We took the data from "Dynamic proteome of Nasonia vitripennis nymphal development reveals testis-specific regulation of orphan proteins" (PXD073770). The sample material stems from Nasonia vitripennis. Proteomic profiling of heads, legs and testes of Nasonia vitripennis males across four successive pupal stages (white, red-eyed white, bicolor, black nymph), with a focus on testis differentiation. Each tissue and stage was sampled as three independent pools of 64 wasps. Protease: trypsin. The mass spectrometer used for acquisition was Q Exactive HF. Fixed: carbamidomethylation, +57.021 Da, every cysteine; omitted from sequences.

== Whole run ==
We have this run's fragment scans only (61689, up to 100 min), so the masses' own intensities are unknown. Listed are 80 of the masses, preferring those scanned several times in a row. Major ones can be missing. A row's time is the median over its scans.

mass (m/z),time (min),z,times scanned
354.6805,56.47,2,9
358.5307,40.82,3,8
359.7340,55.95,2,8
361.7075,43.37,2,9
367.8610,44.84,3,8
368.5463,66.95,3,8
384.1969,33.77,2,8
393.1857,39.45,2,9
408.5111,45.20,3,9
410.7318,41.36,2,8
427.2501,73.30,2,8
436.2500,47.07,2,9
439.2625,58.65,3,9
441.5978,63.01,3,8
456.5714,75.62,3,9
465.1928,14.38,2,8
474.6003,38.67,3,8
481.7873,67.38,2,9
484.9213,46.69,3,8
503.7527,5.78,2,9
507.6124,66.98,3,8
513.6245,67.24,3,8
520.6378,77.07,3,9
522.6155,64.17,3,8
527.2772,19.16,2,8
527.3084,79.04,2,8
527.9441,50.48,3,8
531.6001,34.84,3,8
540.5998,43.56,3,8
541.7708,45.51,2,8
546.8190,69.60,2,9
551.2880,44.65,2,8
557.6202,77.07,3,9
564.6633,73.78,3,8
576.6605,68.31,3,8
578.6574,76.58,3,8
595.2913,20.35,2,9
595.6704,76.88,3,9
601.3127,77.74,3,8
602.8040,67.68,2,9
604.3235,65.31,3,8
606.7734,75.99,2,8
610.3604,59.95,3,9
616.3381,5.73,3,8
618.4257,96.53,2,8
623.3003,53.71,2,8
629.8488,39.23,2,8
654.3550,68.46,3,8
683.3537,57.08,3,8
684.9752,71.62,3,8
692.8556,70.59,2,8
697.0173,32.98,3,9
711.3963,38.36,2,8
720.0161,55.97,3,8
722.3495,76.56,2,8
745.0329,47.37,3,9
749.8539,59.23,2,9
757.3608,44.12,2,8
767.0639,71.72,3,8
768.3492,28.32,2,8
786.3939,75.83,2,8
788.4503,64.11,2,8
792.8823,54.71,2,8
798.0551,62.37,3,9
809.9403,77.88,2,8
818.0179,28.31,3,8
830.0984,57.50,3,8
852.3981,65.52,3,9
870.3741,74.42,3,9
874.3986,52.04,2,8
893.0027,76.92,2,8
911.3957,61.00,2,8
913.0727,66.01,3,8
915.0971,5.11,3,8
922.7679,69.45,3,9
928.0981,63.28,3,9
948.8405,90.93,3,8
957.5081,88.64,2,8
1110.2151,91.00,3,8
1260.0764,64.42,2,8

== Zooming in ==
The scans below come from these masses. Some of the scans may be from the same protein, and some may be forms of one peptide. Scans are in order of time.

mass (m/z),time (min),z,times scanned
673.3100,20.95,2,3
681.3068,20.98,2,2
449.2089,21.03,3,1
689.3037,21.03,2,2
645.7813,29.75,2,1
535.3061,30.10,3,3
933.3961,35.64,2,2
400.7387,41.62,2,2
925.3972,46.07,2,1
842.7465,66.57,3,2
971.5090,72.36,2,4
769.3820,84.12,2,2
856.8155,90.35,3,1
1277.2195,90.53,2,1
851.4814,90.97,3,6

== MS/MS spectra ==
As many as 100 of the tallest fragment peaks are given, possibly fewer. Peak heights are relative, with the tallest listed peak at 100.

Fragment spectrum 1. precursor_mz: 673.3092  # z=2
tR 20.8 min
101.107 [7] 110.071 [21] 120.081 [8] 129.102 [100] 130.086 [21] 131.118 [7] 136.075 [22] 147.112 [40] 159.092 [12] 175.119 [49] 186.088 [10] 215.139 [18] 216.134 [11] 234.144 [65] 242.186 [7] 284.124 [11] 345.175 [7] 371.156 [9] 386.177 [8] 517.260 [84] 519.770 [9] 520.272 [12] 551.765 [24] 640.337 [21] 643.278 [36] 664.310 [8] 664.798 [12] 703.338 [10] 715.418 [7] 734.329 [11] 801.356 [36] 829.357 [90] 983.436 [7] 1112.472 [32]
Ranked matches: {"RNDEQWPGESK": "99%"}
Source protein: a variant or close relative of Eukaryotic initiation factor 4A (A0A7M7Q204)
Fragment matches: {"129.102": "y1-H2O", "829.357": "b6", "517.260": "y5", "234.144": "y2", "147.112": "y1", "801.356": "a6", "643.278": "b5", "1112.472": "b9", "130.086": "y1-NH3", "159.092": "immonium W", "664.798": "parent-NH3(2+)", "216.134": "y2-H2O", "284.124": "int(PGE)", "703.338": "y6", "371.156": "int(PGES)", "386.177": "b3", "345.175": "y3-H2O", "983.436": "b8", "101.107": "immonium K"}

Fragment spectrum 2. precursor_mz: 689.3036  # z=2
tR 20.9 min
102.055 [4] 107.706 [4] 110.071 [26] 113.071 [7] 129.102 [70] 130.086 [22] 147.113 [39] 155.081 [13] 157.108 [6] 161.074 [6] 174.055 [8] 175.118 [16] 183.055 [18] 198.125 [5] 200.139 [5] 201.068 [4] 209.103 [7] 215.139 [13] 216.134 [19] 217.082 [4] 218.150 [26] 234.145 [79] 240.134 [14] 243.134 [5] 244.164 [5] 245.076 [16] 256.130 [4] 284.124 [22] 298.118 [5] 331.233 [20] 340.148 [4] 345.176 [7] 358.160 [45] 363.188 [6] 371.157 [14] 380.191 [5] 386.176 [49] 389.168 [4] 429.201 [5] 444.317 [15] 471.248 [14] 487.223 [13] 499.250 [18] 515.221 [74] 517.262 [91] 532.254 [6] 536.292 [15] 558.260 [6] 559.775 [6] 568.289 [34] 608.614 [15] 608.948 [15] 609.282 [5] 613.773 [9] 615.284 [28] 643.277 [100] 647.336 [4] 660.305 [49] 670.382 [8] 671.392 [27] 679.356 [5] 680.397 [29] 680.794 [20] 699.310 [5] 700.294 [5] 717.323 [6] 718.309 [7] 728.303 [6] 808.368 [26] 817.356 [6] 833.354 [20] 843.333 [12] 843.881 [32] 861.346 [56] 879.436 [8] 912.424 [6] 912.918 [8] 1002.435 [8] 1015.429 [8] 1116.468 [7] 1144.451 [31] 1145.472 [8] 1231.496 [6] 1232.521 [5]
Relative to scan 1, the neutral mass is about 31.99 Da heavier. Shared peaks include that scan's b3, b5, y1, y2 and y5. Shifted by that mass: scan 1's b6 to 861.346, b8 to 1015.429, b9 to 1144.451.
Ranked matches: {"RNDEQW(+31.99)PGESK": "90%"}
Source protein: a variant or close relative of Eukaryotic initiation factor 4A (A0A7M7Q204)
Fragment matches: {"643.277": "b5", "517.262": "y5", "234.145": "y2", "515.221": "b4", "129.102": "y1-H2O", "861.346": "b6", "386.176": "b3", "147.113": "y1", "1144.451": "b9", "615.284": "a5", "130.086": "y1-NH3", "284.124": "int(PGE)", "833.354": "a6", "680.794": "parent-NH3(2+)", "216.134": "y2-H2O", "499.250": "y5-H2O", "245.076": "int(DE)", "371.157": "int(PGES)", "487.223": "a4", "155.081": "int(PG)", "843.333": "b6-H2O", "1015.429": "b8", "1116.468": "a9", "345.176": "y3-H2O", "718.309": "y6-NH3", "1231.496": "b10", "363.188": "y3", "717.323": "y6-H2O", "217.082": "int(ES)", "102.055": "immonium E"}

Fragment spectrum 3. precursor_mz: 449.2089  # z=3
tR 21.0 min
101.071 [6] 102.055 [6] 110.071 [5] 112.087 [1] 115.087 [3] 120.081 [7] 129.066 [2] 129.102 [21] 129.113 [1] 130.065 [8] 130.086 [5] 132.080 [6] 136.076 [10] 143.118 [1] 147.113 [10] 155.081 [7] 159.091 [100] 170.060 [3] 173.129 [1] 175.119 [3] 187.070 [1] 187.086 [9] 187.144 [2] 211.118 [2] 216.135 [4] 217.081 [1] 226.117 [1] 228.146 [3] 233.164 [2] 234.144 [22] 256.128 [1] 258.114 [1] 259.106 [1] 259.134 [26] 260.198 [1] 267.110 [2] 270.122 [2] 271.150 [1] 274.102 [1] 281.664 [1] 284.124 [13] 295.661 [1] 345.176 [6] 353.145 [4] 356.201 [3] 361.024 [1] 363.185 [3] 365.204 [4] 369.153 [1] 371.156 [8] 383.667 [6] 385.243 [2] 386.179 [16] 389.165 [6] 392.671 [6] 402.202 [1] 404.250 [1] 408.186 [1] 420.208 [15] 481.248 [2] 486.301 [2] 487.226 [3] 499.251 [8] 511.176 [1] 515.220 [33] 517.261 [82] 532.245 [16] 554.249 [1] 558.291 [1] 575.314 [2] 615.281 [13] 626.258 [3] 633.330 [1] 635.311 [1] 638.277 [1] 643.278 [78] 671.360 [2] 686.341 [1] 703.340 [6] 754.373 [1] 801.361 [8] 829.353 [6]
Same neutral mass as scan 1, in a different charge state and at about the same time. Shared peaks include that scan's b3, b5, b6, y1, y2, y5 and y6.
Ranked matches: {"RNDEQWPGESK": "99%"}
Source protein: a variant or close relative of Eukaryotic initiation factor 4A (A0A7M7Q204)
Fragment matches: {"159.091": "immonium W", "517.261": "y5", "643.278": "b5", "515.220": "b4", "259.134": "y5(2+)", "234.144": "y2", "129.102": "y1-H2O", "386.179": "b3", "420.208": "y4", "284.124": "int(PGE)", "615.281": "a5", "147.113": "y1", "371.156": "int(PGES)", "801.361": "a6", "499.251": "y5-H2O", "155.081": "int(PG)", "703.340": "y6", "345.176": "y3-H2O", "101.071": "immonium Q", "829.353": "b6", "102.055": "immonium E", "130.086": "y1-NH3", "216.135": "y2-H2O", "487.226": "a4", "626.258": "b5-NH3", "363.185": "y3", "217.081": "int(ES)", "402.202": "y4-H2O", "369.153": "b3-NH3", "274.102": "int(GES)", "187.070": "int(GE)", "271.150": "b2", "258.114": "b4(2+)", "112.087": "immonium R-NH3", "129.113": "a1"}

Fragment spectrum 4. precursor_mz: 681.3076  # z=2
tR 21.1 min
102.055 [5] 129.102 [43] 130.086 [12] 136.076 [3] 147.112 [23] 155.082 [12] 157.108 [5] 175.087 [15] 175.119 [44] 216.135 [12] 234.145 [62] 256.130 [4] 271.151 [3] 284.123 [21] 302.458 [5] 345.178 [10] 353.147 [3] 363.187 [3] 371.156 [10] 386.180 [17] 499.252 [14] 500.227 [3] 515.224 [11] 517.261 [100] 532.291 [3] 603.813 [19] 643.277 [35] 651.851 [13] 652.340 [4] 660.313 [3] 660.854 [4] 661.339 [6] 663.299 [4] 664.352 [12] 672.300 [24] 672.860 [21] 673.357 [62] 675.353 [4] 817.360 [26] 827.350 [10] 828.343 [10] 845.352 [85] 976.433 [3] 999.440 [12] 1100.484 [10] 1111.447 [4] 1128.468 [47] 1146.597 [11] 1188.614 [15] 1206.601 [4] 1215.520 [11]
Relative to scan 3, this peptide measures about 16.00 Da heavier. Recurring here: that scan's b2, b3, b4, b5, y1, y2, y3 and y5. Shifted by that mass: scan 3's b6 to 845.352.
Ranked matches: {"RNDEQW(+15.99)PGESK": "90%"}
Source protein: a variant or close relative of Eukaryotic initiation factor 4A (A0A7M7Q204)
Fragment matches: {"517.261": "y5", "845.352": "b6", "234.145": "y2", "1128.468": "b9", "129.102": "y1-H2O", "643.277": "b5", "817.360": "a6", "672.300": "parent-H2O(2+)", "147.112": "y1", "284.123": "int(PGE)", "386.180": "b3", "499.252": "y5-H2O", "216.135": "y2-H2O", "155.082": "int(PG)", "130.086": "y1-NH3", "515.224": "b4", "827.350": "b6-H2O", "345.178": "y3-H2O", "371.156": "int(PGES)", "102.055": "immonium E", "1111.447": "b9-NH3", "271.151": "b2", "976.433": "y8", "363.187": "y3"}

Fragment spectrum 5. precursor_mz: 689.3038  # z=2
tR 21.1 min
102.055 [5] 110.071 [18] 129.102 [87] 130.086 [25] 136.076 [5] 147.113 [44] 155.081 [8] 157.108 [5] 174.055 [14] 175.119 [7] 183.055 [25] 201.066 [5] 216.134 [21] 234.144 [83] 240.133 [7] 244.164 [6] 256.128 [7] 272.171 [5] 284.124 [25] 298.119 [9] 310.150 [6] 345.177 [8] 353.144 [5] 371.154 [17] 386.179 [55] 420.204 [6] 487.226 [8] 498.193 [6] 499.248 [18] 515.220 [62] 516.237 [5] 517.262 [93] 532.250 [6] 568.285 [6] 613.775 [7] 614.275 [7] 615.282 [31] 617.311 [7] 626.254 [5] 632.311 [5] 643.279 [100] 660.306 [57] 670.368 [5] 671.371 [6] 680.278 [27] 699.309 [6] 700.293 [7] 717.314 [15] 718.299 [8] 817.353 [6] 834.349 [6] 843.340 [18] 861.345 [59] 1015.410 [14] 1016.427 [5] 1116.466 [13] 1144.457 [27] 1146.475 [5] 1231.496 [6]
The same precursor as scan 2 and at about the same time. Recurring here: that scan's b5, b6, b8, b9, b10, y1, y2 and y5.
Ranked matches: {"RNDEQW(+31.99)PGESK": "90%"}
Source protein: a variant or close relative of Eukaryotic initiation factor 4A (A0A7M7Q204)
Fragment matches: {"643.279": "b5", "517.262": "y5", "129.102": "y1-H2O", "234.144": "y2", "515.220": "b4", "861.345": "b6", "386.179": "b3", "147.113": "y1", "615.282": "a5", "1144.457": "b9", "130.086": "y1-NH3", "284.124": "int(PGE)", "216.134": "y2-H2O", "843.340": "b6-H2O", "499.248": "y5-H2O", "371.154": "int(PGES)", "717.314": "y6-H2O", "1015.410": "b8", "1116.466": "a9", "345.177": "y3-H2O", "718.299": "y6-NH3", "155.081": "int(PG)", "487.226": "a4", "498.193": "b4-NH3", "1231.496": "b10", "420.204": "y4", "626.254": "b5-NH3", "102.055": "immonium E"}

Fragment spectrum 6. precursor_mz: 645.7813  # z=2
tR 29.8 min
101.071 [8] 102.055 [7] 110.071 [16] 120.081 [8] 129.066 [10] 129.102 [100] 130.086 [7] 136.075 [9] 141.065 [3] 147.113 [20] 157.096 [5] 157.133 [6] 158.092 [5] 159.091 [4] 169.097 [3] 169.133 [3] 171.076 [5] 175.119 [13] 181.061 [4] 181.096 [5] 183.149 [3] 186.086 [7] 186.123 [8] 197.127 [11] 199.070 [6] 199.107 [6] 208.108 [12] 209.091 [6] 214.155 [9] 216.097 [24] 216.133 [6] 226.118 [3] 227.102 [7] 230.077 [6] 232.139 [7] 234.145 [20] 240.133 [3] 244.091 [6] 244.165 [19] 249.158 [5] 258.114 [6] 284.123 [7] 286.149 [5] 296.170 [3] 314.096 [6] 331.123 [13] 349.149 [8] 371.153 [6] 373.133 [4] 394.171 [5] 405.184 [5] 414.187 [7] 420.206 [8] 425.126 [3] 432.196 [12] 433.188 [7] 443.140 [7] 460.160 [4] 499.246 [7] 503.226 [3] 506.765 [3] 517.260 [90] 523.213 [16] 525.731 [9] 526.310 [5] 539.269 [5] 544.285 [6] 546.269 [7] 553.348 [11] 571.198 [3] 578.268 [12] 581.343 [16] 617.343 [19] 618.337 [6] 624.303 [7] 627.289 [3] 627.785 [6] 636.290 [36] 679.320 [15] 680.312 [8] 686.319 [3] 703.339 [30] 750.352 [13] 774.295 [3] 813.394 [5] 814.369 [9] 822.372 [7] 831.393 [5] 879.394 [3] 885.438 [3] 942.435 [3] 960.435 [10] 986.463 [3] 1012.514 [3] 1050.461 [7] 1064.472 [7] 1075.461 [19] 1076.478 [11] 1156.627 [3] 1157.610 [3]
Ranked matches: {"TNDEQWPGESK": "99%"}
Source protein: Eukaryotic initiation factor 4A (A0A7M7Q204)
Fragment matches: {"129.102": "y1-H2O", "517.260": "y5", "703.339": "y6", "216.097": "b2", "234.145": "y2", "147.113": "y1", "1075.461": "y9", "331.123": "b3", "960.435": "y8", "814.369": "y7-NH3", "420.206": "y4", "101.071": "immonium Q", "443.140": "b4-NH3", "499.246": "y5-H2O", "284.123": "int(PGE)", "102.055": "immonium E", "130.086": "y1-NH3", "216.133": "y2-H2O", "371.153": "int(PGES)", "314.096": "b3-NH3", "199.070": "b2-NH3", "831.393": "y7", "813.394": "y7-H2O", "460.160": "b4", "373.133": "int(DEQ)", "159.091": "immonium W", "942.435": "y8-H2O", "774.295": "b6", "686.319": "y6-NH3", "571.198": "b5-NH3"}

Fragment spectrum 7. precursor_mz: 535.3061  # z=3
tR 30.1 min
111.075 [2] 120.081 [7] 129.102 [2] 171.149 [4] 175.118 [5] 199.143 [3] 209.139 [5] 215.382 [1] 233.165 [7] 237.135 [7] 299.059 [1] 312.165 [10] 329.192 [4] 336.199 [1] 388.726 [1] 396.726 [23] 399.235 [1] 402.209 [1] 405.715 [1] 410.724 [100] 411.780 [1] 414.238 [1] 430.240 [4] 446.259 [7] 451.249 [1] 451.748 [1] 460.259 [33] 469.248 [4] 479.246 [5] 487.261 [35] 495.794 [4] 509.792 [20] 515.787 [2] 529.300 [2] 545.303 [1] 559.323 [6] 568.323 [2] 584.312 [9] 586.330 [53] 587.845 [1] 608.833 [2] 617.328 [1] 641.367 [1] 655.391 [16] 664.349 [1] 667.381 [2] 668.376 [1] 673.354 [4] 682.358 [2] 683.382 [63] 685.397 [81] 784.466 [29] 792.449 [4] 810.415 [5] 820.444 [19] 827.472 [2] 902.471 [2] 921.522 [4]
Ranked matches: {"RLEQGVHVVVGTPGR": "99%"}
Source protein: Eukaryotic initiation factor 4A (A0A7M7Q204)
Fragment matches: {"410.724": "b7(2+)", "685.397": "y7", "683.382": "b6", "586.330": "y6", "487.261": "y5", "460.259": "b8(2+)", "784.466": "y8", "509.792": "b9(2+)", "820.444": "b7", "655.391": "a6", "312.165": "y3-NH3", "584.312": "b5", "237.135": "int(VH)", "559.323": "b10(2+)", "175.118": "y1", "209.139": "int(VH-CO)", "329.192": "y3", "430.240": "y4", "921.522": "y9", "469.248": "y5-H2O", "171.149": "int(VV-CO)", "792.449": "a7", "199.143": "int(VV)", "667.381": "y7-H2O", "529.300": "parent-H2O(3+)", "568.323": "y6-H2O", "668.376": "y7-NH3", "402.209": "b7-NH3(2+)", "451.748": "b8-NH3(2+)", "399.235": "b3", "451.249": "b8-H2O(2+)"}

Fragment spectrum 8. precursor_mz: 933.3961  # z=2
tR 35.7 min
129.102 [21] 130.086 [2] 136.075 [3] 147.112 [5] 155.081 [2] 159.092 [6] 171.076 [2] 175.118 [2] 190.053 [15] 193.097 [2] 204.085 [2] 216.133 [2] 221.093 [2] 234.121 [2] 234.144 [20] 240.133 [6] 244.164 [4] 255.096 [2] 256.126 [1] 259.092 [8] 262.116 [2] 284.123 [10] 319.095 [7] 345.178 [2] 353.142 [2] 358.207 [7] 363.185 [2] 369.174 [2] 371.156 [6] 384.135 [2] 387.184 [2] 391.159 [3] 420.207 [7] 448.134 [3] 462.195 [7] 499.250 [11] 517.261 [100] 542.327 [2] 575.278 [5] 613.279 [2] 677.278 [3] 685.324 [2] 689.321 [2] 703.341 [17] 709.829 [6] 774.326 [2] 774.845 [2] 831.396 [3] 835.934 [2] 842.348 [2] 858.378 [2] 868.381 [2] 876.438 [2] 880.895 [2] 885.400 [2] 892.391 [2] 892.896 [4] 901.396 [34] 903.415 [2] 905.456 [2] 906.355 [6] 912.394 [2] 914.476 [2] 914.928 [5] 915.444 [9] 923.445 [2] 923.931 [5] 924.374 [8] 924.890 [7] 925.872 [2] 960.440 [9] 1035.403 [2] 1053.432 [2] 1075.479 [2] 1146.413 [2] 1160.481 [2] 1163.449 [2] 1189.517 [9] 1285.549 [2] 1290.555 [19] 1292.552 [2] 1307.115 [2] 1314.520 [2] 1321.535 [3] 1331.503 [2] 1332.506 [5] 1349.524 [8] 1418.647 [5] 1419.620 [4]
Relative to scan 6, the neutral mass is about 575.23 Da heavier. Recurring here: scan 6's y1, y2, y4, y5, y6, y7, y8 and y9. Moved by the same mass: scan 6's b3 to 906.355 (b7 here), b4 to 1035.403 (b8 here), b6 to 1349.524 (b10 here).
Ranked matches: {"(+42.01)-M(+15.99)EEKTNDEQWPGESK": "99%"}
Source protein: Eukaryotic initiation factor 4A (A0A7M7Q204)
Fragment matches: {"517.261": "y5", "901.396": "parent-CH4SO(2+)", "129.102": "y1-H2O", "234.144": "y2", "1290.555": "y11", "703.341": "y6", "190.053": "b1", "499.250": "y5-H2O", "284.123": "int(PGE)", "960.440": "y8", "1189.517": "y10", "259.092": "int(EE)", "1349.524": "b10", "924.890": "parent-NH3(2+)", "420.207": "y4", "319.095": "b2", "159.092": "immonium W", "371.156": "int(PGES)", "906.355": "b7", "709.829": "y12(2+)", "1418.647": "y12", "1332.506": "b10-NH3", "147.112": "y1", "1321.535": "a10", "831.396": "y7", "448.134": "b3", "677.278": "b5", "613.279": "b5-CH4SO", "842.348": "b7-CH4SO", "130.086": "y1-NH3", "1146.413": "b9-NH3", "255.096": "b2-CH4SO", "685.324": "y6-H2O", "369.174": "int(EEK-H2O)", "1331.503": "b10-H2O", "1163.449": "b9", "363.185": "y3", "387.184": "int(EEK)", "1035.403": "b8", "1075.479": "y9", "216.133": "y2-H2O", "155.081": "int(PG)", "345.178": "y3-H2O"}

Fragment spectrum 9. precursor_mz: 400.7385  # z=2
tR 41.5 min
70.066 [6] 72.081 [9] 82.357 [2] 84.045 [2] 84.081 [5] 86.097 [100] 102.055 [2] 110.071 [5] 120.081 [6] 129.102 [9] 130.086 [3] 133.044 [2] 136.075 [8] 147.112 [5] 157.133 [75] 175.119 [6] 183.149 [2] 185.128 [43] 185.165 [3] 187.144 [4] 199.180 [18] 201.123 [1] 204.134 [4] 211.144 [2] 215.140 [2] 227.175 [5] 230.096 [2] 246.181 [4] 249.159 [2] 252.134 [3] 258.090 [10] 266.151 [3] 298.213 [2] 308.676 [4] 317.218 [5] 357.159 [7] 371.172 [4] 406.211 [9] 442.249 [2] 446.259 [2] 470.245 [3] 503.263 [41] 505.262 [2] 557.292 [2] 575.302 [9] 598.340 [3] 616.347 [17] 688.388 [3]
Ranked matches: {"AILPCVK": "99%"}
Source protein: Eukaryotic initiation factor 4A (A0A7M7Q204)
Fragment matches: {"86.097": "immonium L/I", "157.133": "a2", "185.128": "b2", "503.263": "y4", "616.347": "y5", "258.090": "int(PC)", "129.102": "y1-H2O", "406.211": "y3", "72.081": "immonium V", "357.159": "int(PCV)", "70.066": "immonium P", "147.112": "y1", "84.081": "immonium K-NH3", "246.181": "y2", "371.172": "int(LPC)", "308.676": "y5(2+)", "470.245": "int(LPCV)", "252.134": "y4(2+)", "130.086": "y1-NH3", "183.149": "int(LP-CO)", "211.144": "int(LP)", "230.096": "int(PC-CO)", "133.044": "immonium C(cam)", "298.213": "b3"}
Probable second peptide in the scan: LLEELGK, 2+, precursor 401.24. Ions: y2 204.134, b2 227.175, y3 317.218, y4 446.259, y5 575.302, b5 598.340, y6 688.388

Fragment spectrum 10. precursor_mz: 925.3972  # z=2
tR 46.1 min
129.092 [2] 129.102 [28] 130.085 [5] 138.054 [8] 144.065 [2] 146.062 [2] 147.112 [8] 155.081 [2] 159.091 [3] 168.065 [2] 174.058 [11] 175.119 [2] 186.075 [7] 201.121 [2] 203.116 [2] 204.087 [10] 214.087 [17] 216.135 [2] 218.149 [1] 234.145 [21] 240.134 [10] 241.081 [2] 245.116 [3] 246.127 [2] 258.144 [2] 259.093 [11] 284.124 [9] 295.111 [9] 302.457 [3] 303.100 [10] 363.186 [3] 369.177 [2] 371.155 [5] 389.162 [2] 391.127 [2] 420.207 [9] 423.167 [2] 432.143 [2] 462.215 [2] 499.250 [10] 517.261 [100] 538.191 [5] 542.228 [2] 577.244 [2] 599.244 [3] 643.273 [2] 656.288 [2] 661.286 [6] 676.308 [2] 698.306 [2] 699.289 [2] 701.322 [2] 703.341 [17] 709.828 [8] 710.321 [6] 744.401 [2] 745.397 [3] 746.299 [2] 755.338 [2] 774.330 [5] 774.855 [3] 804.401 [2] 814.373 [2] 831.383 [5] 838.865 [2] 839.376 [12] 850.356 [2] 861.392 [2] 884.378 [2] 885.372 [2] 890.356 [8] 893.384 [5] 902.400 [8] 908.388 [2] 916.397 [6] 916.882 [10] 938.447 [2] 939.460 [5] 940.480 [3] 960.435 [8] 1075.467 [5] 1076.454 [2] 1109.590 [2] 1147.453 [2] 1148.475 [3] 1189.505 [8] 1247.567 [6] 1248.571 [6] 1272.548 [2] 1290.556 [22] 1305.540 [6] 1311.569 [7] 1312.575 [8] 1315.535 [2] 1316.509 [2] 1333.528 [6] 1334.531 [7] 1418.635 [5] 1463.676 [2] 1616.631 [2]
Relative to scan 8, the neutral mass is about 16.00 Da lighter. Recurring here: that scan's y5, y6, y8, y9, y10, y11, y12 and y12(2+). Shifted by that mass: that scan's b1 to 174.058, b2 to 303.100, b3 to 432.143, b5 to 661.286, b7 to 890.356.
Ranked matches: {"(+42.01)-MEEKTNDEQWPGESK": "99%"}
Source protein: Eukaryotic initiation factor 4A (A0A7M7Q204)
Fragment matches: {"517.261": "y5", "129.102": "y1-H2O", "1290.556": "y11", "234.145": "y2", "703.341": "y6", "259.093": "int(EE)", "174.058": "b1", "240.134": "int(EK-H2O)", "303.100": "b2", "499.250": "y5-H2O", "916.882": "parent-NH3(2+)", "420.207": "y4", "284.124": "int(PGE)", "1189.505": "y10", "147.112": "y1", "960.435": "y8", "890.356": "b7", "709.828": "y12(2+)", "1334.531": "b10 iso1", "1305.540": "a10", "1333.528": "b10", "916.397": "parent-H2O(2+)", "661.286": "b5", "371.155": "int(PGES)", "1075.467": "y9", "1418.635": "y12", "130.085": "y1-NH3", "159.091": "immonium W", "363.186": "y3", "155.081": "int(PG)", "1315.535": "b10-H2O", "432.143": "b3", "1316.509": "b10-NH3", "241.081": "int(EE-H2O)", "643.273": "b5-H2O", "1616.631": "b13", "258.144": "int(EK)", "1272.548": "y11-H2O", "701.322": "y12-NH3(2+)", "1147.453": "b9", "814.373": "y7-NH3", "838.865": "y14(2+)", "216.135": "y2-H2O", "146.062": "a1", "542.228": "b4-H2O"}

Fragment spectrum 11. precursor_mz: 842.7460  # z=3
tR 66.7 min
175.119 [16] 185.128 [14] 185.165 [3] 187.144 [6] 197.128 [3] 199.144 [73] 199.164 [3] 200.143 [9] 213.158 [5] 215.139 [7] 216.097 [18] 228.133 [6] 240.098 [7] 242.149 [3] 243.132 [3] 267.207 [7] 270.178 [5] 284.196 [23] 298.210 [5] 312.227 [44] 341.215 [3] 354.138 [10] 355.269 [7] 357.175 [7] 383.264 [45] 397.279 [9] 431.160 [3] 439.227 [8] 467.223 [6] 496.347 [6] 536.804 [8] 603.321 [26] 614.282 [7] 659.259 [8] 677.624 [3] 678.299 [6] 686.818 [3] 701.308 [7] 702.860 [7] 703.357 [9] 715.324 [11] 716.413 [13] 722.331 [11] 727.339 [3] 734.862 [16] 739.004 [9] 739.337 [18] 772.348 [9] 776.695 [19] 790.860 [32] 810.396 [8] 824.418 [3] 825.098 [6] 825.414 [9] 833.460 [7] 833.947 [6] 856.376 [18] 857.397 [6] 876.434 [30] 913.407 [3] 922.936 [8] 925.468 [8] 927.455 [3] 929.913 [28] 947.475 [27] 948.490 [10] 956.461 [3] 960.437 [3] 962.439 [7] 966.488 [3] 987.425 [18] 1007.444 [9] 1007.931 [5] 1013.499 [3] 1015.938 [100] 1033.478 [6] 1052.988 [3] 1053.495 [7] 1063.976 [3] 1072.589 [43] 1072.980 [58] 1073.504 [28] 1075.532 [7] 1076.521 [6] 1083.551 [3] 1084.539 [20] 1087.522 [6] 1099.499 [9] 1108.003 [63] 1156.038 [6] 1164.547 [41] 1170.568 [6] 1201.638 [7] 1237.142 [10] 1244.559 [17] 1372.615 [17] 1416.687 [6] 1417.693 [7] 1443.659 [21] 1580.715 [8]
Ranked matches: {"VVIALGDFMHAQCHACIGGTNVR": "99%"}
Source protein: Eukaryotic initiation factor 4A (A0A7M7Q204)
Fragment matches: {"1015.938": "y18(2+)", "199.144": "b2", "1108.003": "y20(2+)", "383.264": "b4", "312.227": "b3", "1164.547": "y21(2+)", "790.860": "y14(2+)", "876.434": "y8", "929.913": "y16(2+)", "947.475": "y9", "603.321": "y6", "284.196": "int(VIA)", "1443.659": "y13", "1084.539": "y10", "776.695": "y21(3+)", "856.376": "y15(2+)", "739.337": "y20(3+) iso1", "216.097": "int(TN)", "987.425": "y17(2+)", "1244.559": "y11", "1372.615": "y12", "175.119": "y1", "185.128": "int(IA)", "716.413": "y7", "722.331": "y13(2+)", "1099.499": "y20-NH3(2+)", "397.279": "int(VIAL)", "739.004": "y20(3+)", "1580.715": "y14", "355.269": "a4", "962.439": "b17(2+)", "357.175": "int(ALGD)", "678.299": "y12-NH3(2+)", "228.133": "int(IGG)", "496.347": "b5", "1156.038": "y21-NH3(2+)", "298.210": "int(IAL)", "213.158": "int(VI)", "242.149": "int(ALG)", "185.165": "int(VI-CO)", "1063.976": "y19-NH3(2+)", "686.818": "y12(2+)", "1083.551": "b10"}

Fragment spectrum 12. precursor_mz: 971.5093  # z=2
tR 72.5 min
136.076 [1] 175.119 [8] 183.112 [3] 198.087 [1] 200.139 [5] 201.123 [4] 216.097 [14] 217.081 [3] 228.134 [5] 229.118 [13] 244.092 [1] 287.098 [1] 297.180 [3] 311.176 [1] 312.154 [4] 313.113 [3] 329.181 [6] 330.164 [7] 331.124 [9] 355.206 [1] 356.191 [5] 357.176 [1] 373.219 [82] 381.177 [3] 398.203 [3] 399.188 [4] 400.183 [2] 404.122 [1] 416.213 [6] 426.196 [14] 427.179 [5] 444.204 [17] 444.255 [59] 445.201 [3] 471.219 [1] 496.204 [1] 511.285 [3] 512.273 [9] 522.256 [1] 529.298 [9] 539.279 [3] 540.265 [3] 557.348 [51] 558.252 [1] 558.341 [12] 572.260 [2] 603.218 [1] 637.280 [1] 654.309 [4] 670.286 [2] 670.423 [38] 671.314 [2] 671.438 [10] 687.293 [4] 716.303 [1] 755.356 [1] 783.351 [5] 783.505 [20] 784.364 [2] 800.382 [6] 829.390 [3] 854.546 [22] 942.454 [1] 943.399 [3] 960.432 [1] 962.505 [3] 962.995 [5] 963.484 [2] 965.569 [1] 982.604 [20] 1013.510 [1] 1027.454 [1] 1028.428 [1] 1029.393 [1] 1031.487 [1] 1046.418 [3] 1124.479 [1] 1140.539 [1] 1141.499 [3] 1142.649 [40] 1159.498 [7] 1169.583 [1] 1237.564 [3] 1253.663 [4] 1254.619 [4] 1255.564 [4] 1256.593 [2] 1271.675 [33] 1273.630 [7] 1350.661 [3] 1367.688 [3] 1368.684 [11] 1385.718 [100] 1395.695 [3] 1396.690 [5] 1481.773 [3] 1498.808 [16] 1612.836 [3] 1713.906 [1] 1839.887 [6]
Ranked matches: {"IDTNINECQALILAPTR": "99%"}
Source protein: Eukaryotic initiation factor 4A (A0A7M7Q204)
Fragment matches: {"1385.718": "y12", "373.219": "y3", "444.255": "y4", "557.348": "y5", "1142.649": "y10", "670.423": "y6", "1271.675": "y11", "854.546": "y8", "982.604": "y9", "783.505": "y7", "444.204": "b4", "1498.808": "y13", "216.097": "int(TN)", "426.196": "b4-H2O", "229.118": "b2", "1368.684": "y12-NH3", "331.124": "int(DTN)", "175.119": "y1", "1159.498": "b10", "330.164": "b3", "416.213": "a4", "800.382": "b7", "329.181": "int(TNI)", "228.134": "int(NI)", "356.191": "y3-NH3", "783.351": "b7-NH3", "427.179": "b4-NH3", "200.139": "int(NI-CO)", "962.995": "parent-NH3(2+)", "312.154": "b3-H2O", "654.309": "b6-NH3", "1255.564": "b11-NH3", "1253.663": "y11-H2O", "201.123": "a2", "313.113": "int(DTN-H2O)", "540.265": "b5-NH3", "1612.836": "y14", "1141.499": "b10-H2O", "962.505": "parent-H2O(2+)", "539.279": "b5-H2O", "217.081": "int(DT)", "1481.773": "y13-NH3", "244.092": "int(NE)", "965.569": "y9-NH3", "355.206": "y3-H2O", "1713.906": "y15", "404.122": "int(NEC)", "357.176": "int(INE)", "198.087": "int(TN-H2O)", "471.219": "int(NINE)"}

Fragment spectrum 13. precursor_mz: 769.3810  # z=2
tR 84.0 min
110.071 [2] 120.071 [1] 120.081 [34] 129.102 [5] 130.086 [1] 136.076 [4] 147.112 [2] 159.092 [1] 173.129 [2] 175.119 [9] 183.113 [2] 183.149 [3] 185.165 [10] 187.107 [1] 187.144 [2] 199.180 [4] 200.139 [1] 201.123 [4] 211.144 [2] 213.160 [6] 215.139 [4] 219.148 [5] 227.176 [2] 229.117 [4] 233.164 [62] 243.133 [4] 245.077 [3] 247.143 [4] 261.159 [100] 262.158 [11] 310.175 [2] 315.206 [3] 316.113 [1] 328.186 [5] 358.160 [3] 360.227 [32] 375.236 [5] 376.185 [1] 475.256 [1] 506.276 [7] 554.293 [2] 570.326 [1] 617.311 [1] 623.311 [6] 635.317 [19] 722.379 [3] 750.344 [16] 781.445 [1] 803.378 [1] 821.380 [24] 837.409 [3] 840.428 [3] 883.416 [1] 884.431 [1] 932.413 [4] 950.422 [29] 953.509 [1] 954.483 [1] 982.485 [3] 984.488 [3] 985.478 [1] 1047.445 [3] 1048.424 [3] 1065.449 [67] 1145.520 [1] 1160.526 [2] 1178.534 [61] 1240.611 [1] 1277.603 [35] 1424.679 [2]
Ranked matches: {"LFVLDEADEMLSR": "99%"}
Source protein: Eukaryotic initiation factor 4A (A0A7M7Q204)
Fragment matches: {"261.159": "b2", "1065.449": "y9", "233.164": "a2", "1178.534": "y10", "1277.603": "y11", "120.081": "immonium F", "360.227": "b3", "950.422": "y8", "821.380": "y7", "635.317": "y5", "750.344": "y6", "185.165": "int(VL-CO)", "175.119": "y1", "506.276": "y4", "213.160": "int(VL)", "328.186": "int(VLD)", "219.148": "int(FV-CO)", "375.236": "y3", "247.143": "int(FV)", "201.123": "int(LS)", "932.413": "y8-H2O", "229.117": "int(LD)", "358.160": "int(LDE)", "1047.445": "y9-H2O", "1048.424": "y9-NH3", "245.077": "int(DE)", "1160.526": "y10-H2O", "183.113": "int(LS-H2O)", "1424.679": "y12", "173.129": "int(LS-CO)", "316.113": "int(DEA)", "570.326": "b5-H2O", "617.311": "y5-H2O", "475.256": "int(FVLD)", "1145.520": "b10-H2O"}

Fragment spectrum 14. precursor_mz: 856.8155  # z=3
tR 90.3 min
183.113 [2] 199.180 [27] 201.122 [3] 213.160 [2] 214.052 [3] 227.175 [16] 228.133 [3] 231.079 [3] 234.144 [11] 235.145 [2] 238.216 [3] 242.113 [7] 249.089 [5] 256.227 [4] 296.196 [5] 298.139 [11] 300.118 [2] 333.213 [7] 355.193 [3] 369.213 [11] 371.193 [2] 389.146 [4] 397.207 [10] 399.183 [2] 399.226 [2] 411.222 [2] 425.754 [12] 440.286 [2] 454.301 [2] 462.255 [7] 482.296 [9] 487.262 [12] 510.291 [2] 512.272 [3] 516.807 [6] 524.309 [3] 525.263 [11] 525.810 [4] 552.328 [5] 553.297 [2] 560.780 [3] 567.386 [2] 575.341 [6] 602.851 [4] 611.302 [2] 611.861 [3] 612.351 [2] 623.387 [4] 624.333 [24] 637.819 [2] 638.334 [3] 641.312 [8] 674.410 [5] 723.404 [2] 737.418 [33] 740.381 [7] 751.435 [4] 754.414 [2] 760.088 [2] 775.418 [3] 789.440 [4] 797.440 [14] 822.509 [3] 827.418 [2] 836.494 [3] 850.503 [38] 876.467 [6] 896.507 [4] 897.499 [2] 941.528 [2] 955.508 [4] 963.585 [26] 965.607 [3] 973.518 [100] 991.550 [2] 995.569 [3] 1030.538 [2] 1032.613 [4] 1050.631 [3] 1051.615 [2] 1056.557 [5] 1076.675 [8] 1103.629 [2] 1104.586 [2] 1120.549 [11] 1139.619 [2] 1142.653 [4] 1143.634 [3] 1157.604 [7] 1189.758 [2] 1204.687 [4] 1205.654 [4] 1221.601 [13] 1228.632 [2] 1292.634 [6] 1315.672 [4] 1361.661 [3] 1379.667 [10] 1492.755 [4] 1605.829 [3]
Ranked matches: {"LLPAEVQVILLSATM(+15.99)PSDVLEVSK": "99%"}
Source protein: Eukaryotic initiation factor 4A (A0A7M7Q204)
Fragment matches: {"973.518": "y9", "850.503": "b8", "199.180": "a2", "963.585": "b9", "624.333": "int(PAEVQV)", "227.175": "b2", "1221.601": "y11", "487.262": "y9(2+)", "1120.549": "y10", "298.139": "int(PAE)", "234.144": "y2", "525.263": "int(PAEVQ)", "1379.667": "y13", "397.207": "int(PAEV)", "641.312": "int(PSDVLE)", "1076.675": "b10", "1157.604": "y11-CH4SO", "333.213": "y3", "462.255": "y4", "1292.634": "y12", "575.341": "y5", "876.467": "y8", "674.410": "y6", "1056.557": "y10-CH4SO", "249.089": "int(TM(+15.99))", "1492.755": "y14", "751.435": "b7", "955.508": "y9-H2O", "1315.672": "y13-CH4SO", "789.440": "y7", "1361.661": "y13-H2O", "560.780": "y10(2+)", "512.272": "int(PSDVL)", "228.133": "int(VQ)", "1605.829": "y15", "524.309": "b5", "231.079": "int(TM(+15.99)-H2O)", "822.509": "a8", "201.122": "int(LS)", "300.118": "int(PSD)", "1228.632": "y12-CH4SO", "1189.758": "b11", "611.302": "y11(2+)", "213.160": "int(VI)", "637.819": "y12-H2O(2+)", "411.222": "int(LPAE)", "440.286": "int(VQVI)", "235.145": "y2 iso1", "183.113": "int(LS-H2O)", "454.301": "int(QVIL)"}

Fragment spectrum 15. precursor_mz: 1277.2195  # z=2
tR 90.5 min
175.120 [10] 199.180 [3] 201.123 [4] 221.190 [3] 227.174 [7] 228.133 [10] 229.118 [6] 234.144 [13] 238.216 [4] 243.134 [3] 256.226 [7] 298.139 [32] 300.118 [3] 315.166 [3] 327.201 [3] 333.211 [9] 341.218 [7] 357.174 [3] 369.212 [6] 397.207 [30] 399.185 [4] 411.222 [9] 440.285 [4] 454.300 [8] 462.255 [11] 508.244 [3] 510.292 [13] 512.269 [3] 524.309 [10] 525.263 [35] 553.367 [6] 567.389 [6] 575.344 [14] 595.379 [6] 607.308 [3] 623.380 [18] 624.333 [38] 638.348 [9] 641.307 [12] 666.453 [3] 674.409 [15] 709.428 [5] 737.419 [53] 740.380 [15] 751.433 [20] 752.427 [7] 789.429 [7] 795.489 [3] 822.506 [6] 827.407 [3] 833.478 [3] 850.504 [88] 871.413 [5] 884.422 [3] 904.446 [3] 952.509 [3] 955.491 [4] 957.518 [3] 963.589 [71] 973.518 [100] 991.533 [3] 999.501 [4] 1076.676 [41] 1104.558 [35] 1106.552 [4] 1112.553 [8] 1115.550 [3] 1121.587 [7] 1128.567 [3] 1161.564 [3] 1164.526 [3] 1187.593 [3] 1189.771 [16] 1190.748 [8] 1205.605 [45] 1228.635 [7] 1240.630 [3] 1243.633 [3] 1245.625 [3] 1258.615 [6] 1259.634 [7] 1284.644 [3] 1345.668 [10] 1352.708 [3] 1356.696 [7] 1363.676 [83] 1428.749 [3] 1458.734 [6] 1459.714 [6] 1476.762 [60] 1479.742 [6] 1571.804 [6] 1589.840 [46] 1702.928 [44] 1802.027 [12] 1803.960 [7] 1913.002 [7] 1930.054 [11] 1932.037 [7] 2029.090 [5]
Ranked matches: {"LLPAEVQVILLSATMPSDVLEVSK as its M+1 isotope": "99%"}
Source protein: Eukaryotic initiation factor 4A (A0A7M7Q204)
Fragment matches: {"973.518": "y9", "850.504": "b8", "1363.676": "y13", "963.589": "b9", "1476.762": "y14", "1589.840": "y15", "1205.605": "y11", "1702.928": "y16", "1076.676": "b10", "624.333": "int(PAEVQV)", "1104.558": "y10", "525.263": "int(PAEVQ)", "298.139": "int(PAE)", "397.207": "int(PAEV)", "751.433": "b7", "623.380": "b6", "1189.771": "b11", "674.409": "y6", "575.344": "y5", "234.144": "y2", "462.255": "y4", "1930.054": "y18", "524.309": "b5", "228.133": "int(VQ)", "1345.668": "y13-H2O", "411.222": "int(LPAE)", "333.211": "y3", "454.300": "int(QVIL)", "789.429": "y7", "227.174": "b2", "1913.002": "y18-NH3", "341.218": "int(QVI)", "1259.634": "y12-NH3", "229.118": "int(EV)", "822.506": "a8", "1459.714": "y14-NH3", "1458.734": "y14-H2O", "595.379": "a6", "1258.615": "y12-H2O", "2029.090": "y19", "399.185": "int(PSDV)", "440.285": "int(VQVI)", "201.123": "int(LS)", "833.478": "b8-NH3", "512.269": "int(PSDVL)", "243.134": "int(LE)", "300.118": "int(PSD)", "199.180": "a2", "1187.593": "y11-H2O", "357.174": "int(EVQ)", "327.201": "int(VQV)"}

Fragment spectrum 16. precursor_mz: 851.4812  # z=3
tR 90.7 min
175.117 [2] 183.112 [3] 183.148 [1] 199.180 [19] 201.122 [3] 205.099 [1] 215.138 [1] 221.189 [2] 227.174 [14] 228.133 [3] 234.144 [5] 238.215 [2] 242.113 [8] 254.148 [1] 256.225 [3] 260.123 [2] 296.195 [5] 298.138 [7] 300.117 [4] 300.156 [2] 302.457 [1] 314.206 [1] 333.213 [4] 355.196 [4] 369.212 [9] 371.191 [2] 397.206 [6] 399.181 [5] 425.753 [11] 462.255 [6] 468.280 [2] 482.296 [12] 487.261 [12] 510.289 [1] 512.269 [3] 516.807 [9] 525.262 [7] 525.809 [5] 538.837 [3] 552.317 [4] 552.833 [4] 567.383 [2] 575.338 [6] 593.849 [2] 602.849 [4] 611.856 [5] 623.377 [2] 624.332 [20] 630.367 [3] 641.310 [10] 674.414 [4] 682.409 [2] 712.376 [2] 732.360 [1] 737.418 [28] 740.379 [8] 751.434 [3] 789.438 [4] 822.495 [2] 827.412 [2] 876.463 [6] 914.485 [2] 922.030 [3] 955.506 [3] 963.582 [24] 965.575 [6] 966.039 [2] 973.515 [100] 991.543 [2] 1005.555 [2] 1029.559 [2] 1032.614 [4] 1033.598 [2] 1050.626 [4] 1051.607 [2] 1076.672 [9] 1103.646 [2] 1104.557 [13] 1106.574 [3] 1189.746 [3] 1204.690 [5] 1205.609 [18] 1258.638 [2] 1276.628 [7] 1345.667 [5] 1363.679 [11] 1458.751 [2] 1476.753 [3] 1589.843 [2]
Compared with scan 14, this peptide measures about 16.00 Da lighter. Recurring here: scan 14's y3, y4, y5, y6, y7, y8, y9 and y9(2+). Moved by the same mass: scan 14's y10 to 1104.557, y11 to 1205.609, y12 to 1276.628, y13 to 1363.679, y14 to 1476.753.
Ranked matches: {"LLPAEVQVILLSATMPSDVLEVSK": "99%"}
Source protein: Eukaryotic initiation factor 4A (A0A7M7Q204)
Fragment matches: {"973.515": "y9", "963.582": "b9", "624.332": "int(PAEVQV)", "199.180": "a2", "1205.609": "y11", "227.174": "b2", "1104.557": "y10", "487.261": "y9(2+)", "1363.679": "y13", "641.310": "int(PSDVLE)", "1076.672": "b10", "242.113": "int(SAT-H2O)", "525.262": "int(PAEVQ)", "298.138": "int(PAE)", "1276.628": "y12", "462.255": "y4", "876.463": "y8", "575.338": "y5", "397.206": "int(PAEV)", "296.195": "int(LLS-H2O)", "234.144": "y2", "1345.667": "y13-H2O", "789.438": "y7", "300.117": "int(PSD)", "333.213": "y3", "674.414": "y6", "751.434": "b7", "512.269": "int(PSDVL)", "955.506": "y9-H2O", "1106.574": "y21-NH3(2+)", "1476.753": "y14", "1189.746": "b11", "183.112": "int(LS-H2O)", "201.122": "int(LS)", "228.133": "int(VQ)", "1589.843": "y15", "1258.638": "y12-H2O", "300.156": "int(AEV)", "1458.751": "y14-H2O", "623.377": "b6", "260.123": "int(SAT)", "314.206": "int(LLS)"}

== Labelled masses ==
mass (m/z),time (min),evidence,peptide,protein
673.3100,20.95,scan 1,RNDEQWPGESK,a variant or close relative of Eukaryotic initiation factor 4A (A0A7M7Q204)
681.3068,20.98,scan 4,RNDEQW(+15.99)PGESK,a variant or close relative of Eukaryotic initiation factor 4A (A0A7M7Q204)
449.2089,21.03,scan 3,RNDEQWPGESK,a variant or close relative of Eukaryotic initiation factor 4A (A0A7M7Q204)
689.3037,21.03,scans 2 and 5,RNDEQW(+31.99)PGESK,a variant or close relative of Eukaryotic initiation factor 4A (A0A7M7Q204)
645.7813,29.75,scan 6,TNDEQWPGESK,Eukaryotic initiation factor 4A (A0A7M7Q204)
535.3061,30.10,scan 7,RLEQGVHVVVGTPGR,Eukaryotic initiation factor 4A (A0A7M7Q204)
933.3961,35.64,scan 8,(+42.01)-M(+15.99)EEKTNDEQWPGESK,Eukaryotic initiation factor 4A (A0A7M7Q204)
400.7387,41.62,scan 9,AILPCVK,Eukaryotic initiation factor 4A (A0A7M7Q204)
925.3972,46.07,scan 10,(+42.01)-MEEKTNDEQWPGESK,Eukaryotic initiation factor 4A (A0A7M7Q204)
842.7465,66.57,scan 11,VVIALGDFMHAQCHACIGGTNVR,Eukaryotic initiation factor 4A (A0A7M7Q204)
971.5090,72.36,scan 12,IDTNINECQALILAPTR,Eukaryotic initiation factor 4A (A0A7M7Q204)
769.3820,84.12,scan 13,LFVLDEADEMLSR,Eukaryotic initiation factor 4A (A0A7M7Q204)
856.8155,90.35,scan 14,LLPAEVQVILLSATM(+15.99)PSDVLEVSK,Eukaryotic initiation factor 4A (A0A7M7Q204)
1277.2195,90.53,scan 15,LLPAEVQVILLSATMPSDVLEVSK as its M+1 isotope,Eukaryotic initiation factor 4A (A0A7M7Q204)
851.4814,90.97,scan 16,LLPAEVQVILLSATMPSDVLEVSK,Eukaryotic initiation factor 4A (A0A7M7Q204)

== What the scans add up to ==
- Scans 1, 2, 3, 4, 5, 6, 7, 8, 9, 10, 11, 12, 13, 14, 15 and 16: 9 peptides of Eukaryotic initiation factor 4A (A0A7M7Q204) or of its close relatives.